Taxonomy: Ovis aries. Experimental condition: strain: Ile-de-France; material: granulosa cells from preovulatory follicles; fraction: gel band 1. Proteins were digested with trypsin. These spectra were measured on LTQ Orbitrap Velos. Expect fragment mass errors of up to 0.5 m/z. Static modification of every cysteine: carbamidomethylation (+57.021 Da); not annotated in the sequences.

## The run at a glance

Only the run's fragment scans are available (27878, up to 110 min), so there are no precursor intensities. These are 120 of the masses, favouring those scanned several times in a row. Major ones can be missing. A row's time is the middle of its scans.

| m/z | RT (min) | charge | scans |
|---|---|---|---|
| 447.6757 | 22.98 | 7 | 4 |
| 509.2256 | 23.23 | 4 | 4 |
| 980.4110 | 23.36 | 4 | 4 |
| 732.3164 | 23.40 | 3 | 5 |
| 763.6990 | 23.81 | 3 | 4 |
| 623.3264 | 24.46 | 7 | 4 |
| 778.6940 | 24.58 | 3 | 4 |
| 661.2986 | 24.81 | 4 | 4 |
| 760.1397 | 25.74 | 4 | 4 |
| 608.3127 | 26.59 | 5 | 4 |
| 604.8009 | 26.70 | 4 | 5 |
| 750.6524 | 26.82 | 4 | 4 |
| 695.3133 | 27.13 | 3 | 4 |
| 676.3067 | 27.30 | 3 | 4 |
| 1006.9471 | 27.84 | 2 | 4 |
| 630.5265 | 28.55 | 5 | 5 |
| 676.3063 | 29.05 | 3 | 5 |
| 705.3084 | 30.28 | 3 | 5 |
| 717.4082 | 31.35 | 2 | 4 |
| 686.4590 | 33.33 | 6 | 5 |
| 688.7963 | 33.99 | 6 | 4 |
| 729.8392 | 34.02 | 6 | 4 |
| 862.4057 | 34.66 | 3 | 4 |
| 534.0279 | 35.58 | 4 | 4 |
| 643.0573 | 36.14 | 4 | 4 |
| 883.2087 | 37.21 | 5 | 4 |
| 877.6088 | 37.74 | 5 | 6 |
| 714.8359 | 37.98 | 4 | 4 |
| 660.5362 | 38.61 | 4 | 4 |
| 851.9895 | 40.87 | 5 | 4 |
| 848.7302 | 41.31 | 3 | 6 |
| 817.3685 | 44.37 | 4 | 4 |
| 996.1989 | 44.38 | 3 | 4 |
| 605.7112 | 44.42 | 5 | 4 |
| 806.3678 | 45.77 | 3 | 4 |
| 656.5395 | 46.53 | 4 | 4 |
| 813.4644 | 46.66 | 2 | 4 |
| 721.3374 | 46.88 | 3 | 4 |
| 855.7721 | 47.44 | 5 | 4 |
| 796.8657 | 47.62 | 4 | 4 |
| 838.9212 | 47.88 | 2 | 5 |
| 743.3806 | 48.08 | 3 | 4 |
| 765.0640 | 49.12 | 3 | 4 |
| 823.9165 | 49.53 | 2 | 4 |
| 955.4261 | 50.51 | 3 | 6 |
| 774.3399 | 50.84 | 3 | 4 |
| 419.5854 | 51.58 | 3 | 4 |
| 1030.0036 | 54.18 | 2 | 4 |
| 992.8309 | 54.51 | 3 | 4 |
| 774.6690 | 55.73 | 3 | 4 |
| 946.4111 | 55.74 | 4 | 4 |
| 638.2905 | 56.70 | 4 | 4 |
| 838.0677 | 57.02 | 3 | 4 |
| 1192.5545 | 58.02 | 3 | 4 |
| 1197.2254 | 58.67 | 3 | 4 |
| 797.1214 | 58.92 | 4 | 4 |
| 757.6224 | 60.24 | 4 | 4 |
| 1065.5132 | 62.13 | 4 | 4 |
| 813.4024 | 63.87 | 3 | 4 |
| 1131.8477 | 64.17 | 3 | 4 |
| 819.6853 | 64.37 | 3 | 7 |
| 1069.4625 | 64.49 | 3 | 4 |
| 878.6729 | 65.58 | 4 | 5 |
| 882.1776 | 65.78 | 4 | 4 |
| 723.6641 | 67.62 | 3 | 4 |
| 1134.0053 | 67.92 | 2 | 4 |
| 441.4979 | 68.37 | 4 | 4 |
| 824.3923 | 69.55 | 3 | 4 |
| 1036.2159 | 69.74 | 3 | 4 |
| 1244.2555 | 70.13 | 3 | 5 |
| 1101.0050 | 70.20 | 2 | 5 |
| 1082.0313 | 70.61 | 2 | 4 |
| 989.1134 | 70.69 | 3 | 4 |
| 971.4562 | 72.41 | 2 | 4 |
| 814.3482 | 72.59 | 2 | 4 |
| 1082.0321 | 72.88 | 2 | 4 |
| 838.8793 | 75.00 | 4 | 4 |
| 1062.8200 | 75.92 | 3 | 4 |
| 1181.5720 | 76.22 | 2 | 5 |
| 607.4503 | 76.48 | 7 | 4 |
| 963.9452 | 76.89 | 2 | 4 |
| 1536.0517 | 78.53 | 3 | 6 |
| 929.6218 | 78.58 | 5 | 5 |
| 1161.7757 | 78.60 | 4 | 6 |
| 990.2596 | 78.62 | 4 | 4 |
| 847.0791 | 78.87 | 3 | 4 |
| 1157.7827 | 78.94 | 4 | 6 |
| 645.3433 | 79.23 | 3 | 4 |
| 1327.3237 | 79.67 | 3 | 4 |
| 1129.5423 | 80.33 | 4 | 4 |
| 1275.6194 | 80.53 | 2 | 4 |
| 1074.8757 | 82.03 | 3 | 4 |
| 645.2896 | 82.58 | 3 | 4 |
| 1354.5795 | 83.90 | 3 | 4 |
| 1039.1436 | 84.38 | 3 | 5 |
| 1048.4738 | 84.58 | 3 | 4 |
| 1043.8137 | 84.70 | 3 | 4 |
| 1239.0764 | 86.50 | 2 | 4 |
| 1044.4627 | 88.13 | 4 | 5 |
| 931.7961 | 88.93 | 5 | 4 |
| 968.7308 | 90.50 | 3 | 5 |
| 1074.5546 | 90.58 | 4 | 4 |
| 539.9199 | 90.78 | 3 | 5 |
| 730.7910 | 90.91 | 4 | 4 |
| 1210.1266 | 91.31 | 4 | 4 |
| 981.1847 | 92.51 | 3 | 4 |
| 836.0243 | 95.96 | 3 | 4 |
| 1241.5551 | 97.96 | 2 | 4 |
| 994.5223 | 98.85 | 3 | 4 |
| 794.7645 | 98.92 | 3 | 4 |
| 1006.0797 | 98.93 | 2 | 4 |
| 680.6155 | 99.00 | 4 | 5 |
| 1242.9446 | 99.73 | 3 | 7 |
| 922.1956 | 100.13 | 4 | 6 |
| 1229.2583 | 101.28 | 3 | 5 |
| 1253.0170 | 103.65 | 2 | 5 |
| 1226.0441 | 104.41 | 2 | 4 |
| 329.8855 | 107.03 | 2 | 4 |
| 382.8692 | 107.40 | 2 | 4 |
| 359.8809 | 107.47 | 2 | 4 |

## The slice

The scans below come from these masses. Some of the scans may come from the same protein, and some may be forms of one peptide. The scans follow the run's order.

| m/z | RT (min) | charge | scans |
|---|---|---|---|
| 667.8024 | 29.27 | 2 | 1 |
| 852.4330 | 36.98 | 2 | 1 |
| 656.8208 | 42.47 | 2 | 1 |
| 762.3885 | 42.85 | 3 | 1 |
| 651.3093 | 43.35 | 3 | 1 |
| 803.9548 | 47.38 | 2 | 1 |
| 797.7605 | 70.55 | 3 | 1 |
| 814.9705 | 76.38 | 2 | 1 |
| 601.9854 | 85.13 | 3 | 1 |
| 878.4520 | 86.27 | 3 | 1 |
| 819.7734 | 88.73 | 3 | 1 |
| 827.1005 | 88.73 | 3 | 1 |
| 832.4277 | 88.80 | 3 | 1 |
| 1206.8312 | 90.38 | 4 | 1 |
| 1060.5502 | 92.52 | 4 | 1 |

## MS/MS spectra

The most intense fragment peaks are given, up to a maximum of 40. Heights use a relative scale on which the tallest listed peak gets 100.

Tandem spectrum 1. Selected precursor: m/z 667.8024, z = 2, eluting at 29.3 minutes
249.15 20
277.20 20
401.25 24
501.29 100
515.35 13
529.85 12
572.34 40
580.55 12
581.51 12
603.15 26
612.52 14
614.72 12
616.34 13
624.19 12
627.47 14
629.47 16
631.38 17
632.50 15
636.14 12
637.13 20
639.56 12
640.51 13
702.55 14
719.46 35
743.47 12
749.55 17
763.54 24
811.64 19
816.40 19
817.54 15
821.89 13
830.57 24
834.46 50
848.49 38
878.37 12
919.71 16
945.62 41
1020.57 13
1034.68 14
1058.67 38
Peptide call: GQETAEFAPGDGR
Reliability: 0.99
From: Fibulin 1 (FBLN1, A0AC11AP69)
Peak labels: y5+ 501.29; b8+ 834.46; y6+ 572.34; y8+ 848.49; y7+ 719.46; b7+ 763.54; b8-H2O+ 816.40; b6+ 616.34; y10+ 1020.57; y12++ 639.56

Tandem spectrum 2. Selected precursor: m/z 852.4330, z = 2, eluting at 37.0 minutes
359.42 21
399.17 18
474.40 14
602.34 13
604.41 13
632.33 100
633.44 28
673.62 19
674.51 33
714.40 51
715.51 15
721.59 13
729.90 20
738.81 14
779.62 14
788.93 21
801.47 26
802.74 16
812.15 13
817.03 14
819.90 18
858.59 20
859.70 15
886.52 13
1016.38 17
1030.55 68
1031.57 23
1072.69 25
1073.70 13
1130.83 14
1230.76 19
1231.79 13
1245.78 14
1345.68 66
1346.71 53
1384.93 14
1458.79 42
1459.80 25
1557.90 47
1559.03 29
Peptide call: RYPSQPEGDTVDLVK
Reliability: 0.99
From: N-acetyl-alpha-glucosaminidase (NAGLU, A0AC11CHM5)
Peak labels: b5+ 632.33; b9+ 1030.55; b12+ 1345.68; b12+ isotope 1346.71; b14+ 1557.90; b13+ 1458.79; y6+ 674.51; b14+ isotope 1559.03; b5+ isotope 633.44; y10+ 1072.69; b13+ isotope 1459.80; b9+ isotope 1031.57; y3+ 359.42; b7+ 858.59; b11+ 1230.76; b12++ 673.62; b14++ 779.62; y13+ 1384.93; y4+ 474.40; a5+ 604.41; y10+ isotope 1073.70; b11+ isotope 1231.79

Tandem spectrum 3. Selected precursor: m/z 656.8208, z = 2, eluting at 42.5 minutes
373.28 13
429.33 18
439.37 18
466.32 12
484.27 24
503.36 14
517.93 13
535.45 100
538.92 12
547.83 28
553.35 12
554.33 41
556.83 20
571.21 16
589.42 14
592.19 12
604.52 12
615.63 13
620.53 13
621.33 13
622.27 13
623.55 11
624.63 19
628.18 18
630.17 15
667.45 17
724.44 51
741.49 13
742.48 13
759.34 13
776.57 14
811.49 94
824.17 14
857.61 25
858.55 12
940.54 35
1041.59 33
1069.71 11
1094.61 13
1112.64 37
Peptide call: SLATESGLDTYR
Reliability: 0.99
From: N-acetyl-alpha-glucosaminidase (NAGLU, A0AC11CHM5)
Peak labels: y7+ 811.49; y6+ 724.44; y4+ 554.33; y10+ 1112.64; y8+ 940.54; y9+ 1041.59; b5-H2O+ 484.27; y10++ 556.83; y3+ 439.37; y5+ 667.45; b6+ 589.42; b8+ 759.34; y10-H2O+ 1094.61; b8-H2O+ 741.49; b4+ 373.28

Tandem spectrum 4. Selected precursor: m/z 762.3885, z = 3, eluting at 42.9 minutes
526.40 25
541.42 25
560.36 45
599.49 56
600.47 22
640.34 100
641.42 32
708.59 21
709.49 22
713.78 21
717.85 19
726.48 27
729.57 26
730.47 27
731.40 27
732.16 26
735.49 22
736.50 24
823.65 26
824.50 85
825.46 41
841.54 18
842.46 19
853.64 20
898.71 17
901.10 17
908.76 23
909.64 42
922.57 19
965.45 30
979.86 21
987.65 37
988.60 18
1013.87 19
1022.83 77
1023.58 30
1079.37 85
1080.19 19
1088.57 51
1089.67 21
Peptide call: KLNIAREEQDTYALNSYTR
Reliability: 0.99
From: Acetyl-CoA acetyltransferase 1 (ACAT1, A0AC11ET03)
Peak labels: y5+ 640.34; y18++ 1079.37; y7+ 824.50; y17++ 1022.83; b10++ 599.49; y9+ 1088.57; y8+ 987.65; y5+ isotope 641.42; y16++ 965.45; b14++ 823.65; y4+ 526.40; y6-NH3+ 736.50; y6-H2O+ 735.49; y9+ isotope 1089.67; y8+ isotope 988.60

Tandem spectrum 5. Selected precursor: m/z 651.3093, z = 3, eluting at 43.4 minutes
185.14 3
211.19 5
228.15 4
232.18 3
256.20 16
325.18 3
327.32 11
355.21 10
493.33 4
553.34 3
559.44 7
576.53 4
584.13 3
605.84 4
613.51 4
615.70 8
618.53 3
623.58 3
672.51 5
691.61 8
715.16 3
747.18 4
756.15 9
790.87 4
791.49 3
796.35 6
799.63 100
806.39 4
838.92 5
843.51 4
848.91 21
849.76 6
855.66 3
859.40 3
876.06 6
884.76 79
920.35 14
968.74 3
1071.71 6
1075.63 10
Peptide call: LAAVSETEAHFYEQNSR
Reliability: 0.99
From: N-acetyl-alpha-glucosaminidase (NAGLU, A0AC11CHM5)
Peak labels: y13++ 799.63; y15++ 884.76; y14++ 848.91; b3+ 256.20; y16++ 920.35; a4+ 327.32; b4+ 355.21; y12++ 756.15; y11++ 691.61; y6+ 796.35; b7+ 672.51; a3+ 228.15; y9++ 576.53; b2+ 185.14; b6-H2O+ 553.34

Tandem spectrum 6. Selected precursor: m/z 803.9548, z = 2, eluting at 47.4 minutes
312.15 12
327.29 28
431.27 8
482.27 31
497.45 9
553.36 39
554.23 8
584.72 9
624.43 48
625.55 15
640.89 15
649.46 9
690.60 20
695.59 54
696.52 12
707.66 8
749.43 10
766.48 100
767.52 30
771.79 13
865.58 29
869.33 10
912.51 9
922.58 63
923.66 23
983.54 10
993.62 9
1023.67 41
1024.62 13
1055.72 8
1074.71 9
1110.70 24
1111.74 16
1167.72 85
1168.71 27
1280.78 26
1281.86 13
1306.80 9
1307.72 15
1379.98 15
Peptide call: VQVLGSTGVAAAAGLHR
Reliability: 0.99
From: N-acetyl-alpha-glucosaminidase (NAGLU, A0AC11CHM5)
Peak labels: y8+ 766.48; y13+ 1167.72; y10+ 922.58; y7+ 695.59; y6+ 624.43; y11+ 1023.67; y5+ 553.36; y4+ 482.27; y8+ isotope 767.52; y9+ 865.58; b3+ 327.29; y13+ isotope 1168.71; y14+ 1280.78; y12+ 1110.70; y10+ isotope 923.66; y15++ 690.60; y12+ isotope 1111.74; y14++ 640.89; y15+ 1379.98; y6+ isotope 625.55; y14+ isotope 1281.86; y11+ isotope 1024.62; y7+ isotope 696.52; y2+ 312.15; b11+ 983.54; y8-NH3+ 749.43; b10+ 912.51; y13++ 584.72; b5+ 497.45; y5+ isotope 554.23

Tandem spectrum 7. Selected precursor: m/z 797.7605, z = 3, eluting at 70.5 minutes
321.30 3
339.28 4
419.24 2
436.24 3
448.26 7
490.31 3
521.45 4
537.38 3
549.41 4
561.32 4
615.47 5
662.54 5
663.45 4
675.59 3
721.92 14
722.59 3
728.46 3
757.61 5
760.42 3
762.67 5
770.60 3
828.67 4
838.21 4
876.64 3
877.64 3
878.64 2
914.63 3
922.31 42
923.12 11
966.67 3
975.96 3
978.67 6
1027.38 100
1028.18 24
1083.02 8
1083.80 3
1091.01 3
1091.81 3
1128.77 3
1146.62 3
Peptide call: LPQPLPAVPEELTEATPNRYR
Reliability: 0.90
From: N-acetyl-alpha-glucosaminidase (NAGLU, A0AC11CHM5)
Peak labels: y18++ or b19++ 1027.38; y16++ 922.31; y19-H2O+++ 721.92; y19-NH3++ 1083.02; y17++ 978.67; y14++ 838.21; b5+ 549.41; b3+ 339.28; y11++ 675.59; y19++ 1091.01; b4+ 436.24; b4-NH3+ 419.24

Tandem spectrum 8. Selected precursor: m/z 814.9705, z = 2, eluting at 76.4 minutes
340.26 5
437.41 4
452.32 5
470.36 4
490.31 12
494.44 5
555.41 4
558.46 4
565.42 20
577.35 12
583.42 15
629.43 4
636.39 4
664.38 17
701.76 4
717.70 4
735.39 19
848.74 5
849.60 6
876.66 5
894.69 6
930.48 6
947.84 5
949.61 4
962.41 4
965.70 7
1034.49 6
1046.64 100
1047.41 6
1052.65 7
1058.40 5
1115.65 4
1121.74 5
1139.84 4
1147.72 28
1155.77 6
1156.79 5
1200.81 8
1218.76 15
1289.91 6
Peptide call: LLLAATPTLASSPAFR
Reliability: 0.99
From: N-acetyl-alpha-glucosaminidase (NAGLU, A0AC11CHM5)
Peak labels: y10+ 1046.64; y11+ 1147.72; b6-H2O+ 565.42; y7+ 735.39; y6+ 664.38; y12+ or b13-H2O+ 1218.76; b6+ 583.42; y5+ 577.35; y4+ 490.31; y12-H2O+ 1200.81; b10+ 965.70; b11+ 1052.65; b9+ 894.69; b12-H2O+ 1121.74; b9-H2O+ 876.66; b3+ 340.26; a6+ 555.41; y9+ 949.61; b12+ 1139.84

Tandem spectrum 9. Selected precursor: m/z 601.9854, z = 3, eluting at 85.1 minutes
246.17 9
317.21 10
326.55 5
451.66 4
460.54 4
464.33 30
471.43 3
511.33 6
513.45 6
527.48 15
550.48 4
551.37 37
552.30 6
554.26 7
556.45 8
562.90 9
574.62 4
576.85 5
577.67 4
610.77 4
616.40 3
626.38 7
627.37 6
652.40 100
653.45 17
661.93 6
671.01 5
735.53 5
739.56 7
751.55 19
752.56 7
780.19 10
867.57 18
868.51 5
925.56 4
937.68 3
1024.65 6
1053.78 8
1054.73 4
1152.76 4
Peptide call: KDPVADLGAWVTSFAAR
Reliability: 0.99
From: N-acetyl-alpha-glucosaminidase (NAGLU, A0AC11CHM5)
Peak labels: y6+ 652.40; y5+ 551.37; y4+ 464.33; y7+ 751.55; b9+ 867.57; y6+ isotope 653.45; b10++ 527.48; b15++ 780.19; y3+ 317.21; y2+ 246.17; b6+ 626.38; y7+ isotope 752.56; b7+ 739.56; b5+ 511.33; y5+ isotope 552.30; b13-H2O++ 661.93; b14-H2O++ 735.53; b13++ 671.01; b9+ isotope 868.51; b11++ 576.85; b11+ 1152.76; y8+ 937.68

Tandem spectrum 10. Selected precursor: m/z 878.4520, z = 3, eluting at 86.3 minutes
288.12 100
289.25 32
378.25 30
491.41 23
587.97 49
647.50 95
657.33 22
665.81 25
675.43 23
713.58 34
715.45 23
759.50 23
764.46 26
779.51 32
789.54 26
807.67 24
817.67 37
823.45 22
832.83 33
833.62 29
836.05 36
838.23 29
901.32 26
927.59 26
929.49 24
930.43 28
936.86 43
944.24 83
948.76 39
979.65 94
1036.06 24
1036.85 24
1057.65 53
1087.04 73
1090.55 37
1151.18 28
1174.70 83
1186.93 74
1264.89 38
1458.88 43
Peptide call: LFAETLAESLVQGVPFQQHQFDK selected as M+1
Reliability: 0.99
From: N-acetyl-alpha-glucosaminidase (NAGLU, A0AC11CHM5)
Peak labels: y17++ 979.65; y16++ 944.24; y9+ or b11+ 1174.70; y21++ 1186.93; y19++ 1087.04; b10-H2O+ 1057.65; b11++ 587.97; y12+ or b14+ 1458.88; y14++ 836.05; y13++ 779.51; y7+ 930.43; y20++ 1151.18; y11++ 665.81; y18++ 1036.06; b6+ 675.43

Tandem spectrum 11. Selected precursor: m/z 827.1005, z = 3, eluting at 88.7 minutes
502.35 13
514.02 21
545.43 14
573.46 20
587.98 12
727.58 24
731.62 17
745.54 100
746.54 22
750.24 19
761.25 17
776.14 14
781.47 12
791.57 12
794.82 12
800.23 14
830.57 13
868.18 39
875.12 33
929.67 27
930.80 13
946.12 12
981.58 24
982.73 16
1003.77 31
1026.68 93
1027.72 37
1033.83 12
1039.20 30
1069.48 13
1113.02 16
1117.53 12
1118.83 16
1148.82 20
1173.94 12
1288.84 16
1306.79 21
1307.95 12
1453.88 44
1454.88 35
Peptide call: IAAFADAAVEPIDFPIAPAYAVPK, carrying a sodium ion in place of a proton (+21.982 Da) at an undetermined site
Reliability: 0.90
From: Acetyl-CoA acetyltransferase 1 (ACAT1, A0AC11ET03)
Peak labels: y7+ 745.54; y10+ 1026.68; b14+ 1453.88; b17++ 868.18; y10+ isotope 1027.72; b14+ isotope 1454.88; y16++ 875.12; y19++ 1003.77; y20++ 1039.20; y9+ 929.67; b10+ 981.58; b14++ or y7-H2O+ 727.58; y7+ isotope 746.54; y10++ 514.02; b13+ 1306.79; y14++ 750.24; b8+ 731.62; y21++ 1113.02; y12+ 1288.84; b22++ 1118.83; b10+ isotope 982.73; b15++ 776.14; b9+ 830.57; y9+ isotope 930.80; b21++ 1069.48; b13+ isotope 1307.95; y18++ 946.12; b20++ 1033.83

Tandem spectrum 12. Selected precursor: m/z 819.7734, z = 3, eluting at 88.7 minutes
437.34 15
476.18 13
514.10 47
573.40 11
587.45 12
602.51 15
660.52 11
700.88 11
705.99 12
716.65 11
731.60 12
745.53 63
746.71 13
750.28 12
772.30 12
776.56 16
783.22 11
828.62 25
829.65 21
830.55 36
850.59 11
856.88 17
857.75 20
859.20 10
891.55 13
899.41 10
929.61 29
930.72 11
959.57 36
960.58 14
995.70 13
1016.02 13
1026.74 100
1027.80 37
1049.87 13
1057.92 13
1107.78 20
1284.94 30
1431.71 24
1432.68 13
Relative to scan 11, this peptide measures about 21.98 Da lighter. Recurring here: that scan's b8+, b9+, y7+, y9+, y10+, y10++ and y14++. Moved by the same mass, divided by the ion's charge: scan 11's b10+ to 959.57, b14+ to 1431.71, b22++ to 1107.78.
Peptide call: IAAFADAAVEPIDFPIAPAYAVPK
Reliability: 0.90
From: Acetyl-CoA acetyltransferase 1 (ACAT1, A0AC11ET03)
Peak labels: y10+ 1026.74; y7+ 745.53; y10++ 514.10; y10+ isotope 1027.80; b10+ 959.57; b9+ 830.55; y9+ 929.61; b14+ 1431.71; b22++ 1107.78; b10+ isotope 960.58; b14+ isotope 1432.68; y7+ isotope 746.71; b8+ 731.60; y11++ 587.45; y14++ 750.28; y9+ isotope 930.72; b14++ 716.65; b7+ 660.52; y17++ 899.41

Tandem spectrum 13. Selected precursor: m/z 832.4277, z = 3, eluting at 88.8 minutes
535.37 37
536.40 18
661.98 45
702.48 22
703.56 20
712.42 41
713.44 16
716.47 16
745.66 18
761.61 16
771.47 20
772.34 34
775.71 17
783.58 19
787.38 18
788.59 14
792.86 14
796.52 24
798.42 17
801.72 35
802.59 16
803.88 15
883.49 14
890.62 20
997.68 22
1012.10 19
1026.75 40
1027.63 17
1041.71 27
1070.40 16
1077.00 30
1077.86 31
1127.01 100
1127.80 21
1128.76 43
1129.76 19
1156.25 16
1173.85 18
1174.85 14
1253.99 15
Peptide call: IAAFADAAVEPIDFPIAPAYAVPK and a potassium ion in place of a proton (+37.956 Da), position not fixed by the fragments
Reliability: 0.40
Not ruled out: other - 0.60
From: Acetyl-CoA acetyltransferase 1 (ACAT1, A0AC11ET03), if the peptide is right
Peak labels: b22++ 1127.01; b13++ 661.98; y10+ 1026.75; b20++ 1041.71; b10+ 997.68; y11+ 1173.85; y7+ 745.66; y10+ isotope 1027.63; y22++ 1156.25; y11+ isotope 1174.85

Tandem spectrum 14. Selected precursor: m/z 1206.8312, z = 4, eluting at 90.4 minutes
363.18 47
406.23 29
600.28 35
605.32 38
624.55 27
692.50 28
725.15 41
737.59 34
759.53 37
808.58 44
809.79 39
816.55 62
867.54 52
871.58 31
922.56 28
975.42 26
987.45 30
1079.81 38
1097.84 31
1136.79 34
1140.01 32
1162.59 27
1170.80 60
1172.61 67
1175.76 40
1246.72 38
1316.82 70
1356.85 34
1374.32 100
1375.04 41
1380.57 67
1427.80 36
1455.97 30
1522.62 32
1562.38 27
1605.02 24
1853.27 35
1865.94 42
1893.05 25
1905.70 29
Peptide call: not identified

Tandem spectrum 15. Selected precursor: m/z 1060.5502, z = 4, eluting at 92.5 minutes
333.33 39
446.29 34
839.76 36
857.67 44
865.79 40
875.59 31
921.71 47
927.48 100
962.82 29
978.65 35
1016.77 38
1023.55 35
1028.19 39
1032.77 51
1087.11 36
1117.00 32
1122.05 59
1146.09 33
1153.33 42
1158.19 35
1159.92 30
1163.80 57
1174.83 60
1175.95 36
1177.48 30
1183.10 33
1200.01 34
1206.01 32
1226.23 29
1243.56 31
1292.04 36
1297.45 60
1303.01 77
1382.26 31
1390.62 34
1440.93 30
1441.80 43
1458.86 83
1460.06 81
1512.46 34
Peptide call: LFAETLAESLVQGVPFQQHQFDKNAFQLEQTFVLGTR selected as M+2
Reliability: 0.85
Not ruled out: other - 0.15
From: N-acetyl-alpha-glucosaminidase (NAGLU, A0AC11CHM5)
Peak labels: y23+++ 927.48; b14+ 1458.86; y34+++ or b12+ 1303.01; b11+ 1174.83; y29+++ 1122.05; y10+ 1163.80; y8+ 921.71; y3+ 333.33; y11+ 1292.04; b11+ isotope 1175.95; y23++ 1390.62; b8+ 875.59; b14-H2O+ 1440.93; b21-H2O++ 1177.48; b9+ 962.82

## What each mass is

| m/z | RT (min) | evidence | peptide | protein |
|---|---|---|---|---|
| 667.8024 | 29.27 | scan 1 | GQETAEFAPGDGR | FBLN1 |
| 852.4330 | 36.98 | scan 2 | RYPSQPEGDTVDLVK | NAGLU |
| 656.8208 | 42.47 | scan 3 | SLATESGLDTYR | NAGLU |
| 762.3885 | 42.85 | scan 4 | KLNIAREEQDTYALNSYTR | ACAT1 |
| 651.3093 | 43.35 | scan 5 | LAAVSETEAHFYEQNSR | NAGLU |
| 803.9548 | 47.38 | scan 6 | VQVLGSTGVAAAAGLHR | NAGLU |
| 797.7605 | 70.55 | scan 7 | LPQPLPAVPEELTEATPNRYR | NAGLU |
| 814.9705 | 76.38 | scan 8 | LLLAATPTLASSPAFR | NAGLU |
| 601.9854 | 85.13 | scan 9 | KDPVADLGAWVTSFAAR | NAGLU |
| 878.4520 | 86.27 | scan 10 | LFAETLAESLVQGVPFQQHQFDK selected as M+1 | NAGLU |
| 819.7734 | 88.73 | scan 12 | IAAFADAAVEPIDFPIAPAYAVPK | ACAT1 |
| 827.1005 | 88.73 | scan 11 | IAAFADAAVEPIDFPIAPAYAVPK, carrying a sodium ion in place of a proton (+21.982 Da) at an undetermined site | ACAT1 |
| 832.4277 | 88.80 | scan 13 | IAAFADAAVEPIDFPIAPAYAVPK and a potassium ion in place of a proton (+37.956 Da), position not fixed by the fragments (only a guess) | ACAT1, if the peptide is right |
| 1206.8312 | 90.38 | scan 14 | unassigned | - |
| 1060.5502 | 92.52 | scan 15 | LFAETLAESLVQGVPFQQHQFDKNAFQLEQTFVLGTR selected as M+2 | NAGLU |

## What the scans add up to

- Scans 2, 3, 5, 6, 7, 8, 9, 10 and 15: 9 peptides of N-acetyl-alpha-glucosaminidase (NAGLU, A0AC11CHM5). These scans cover residues 54-65, 75-91, 110-130, 465-481, 542-557, 627-643 and 677-728 of its 741 residues.
- Scans 4, 11 and 12: 2 peptides of Acetyl-CoA acetyltransferase 1 (ACAT1, A0AC11ET03). These scans cover residues 224-242 and 333-356 of its 448 residues. Scan 13 may belong here too.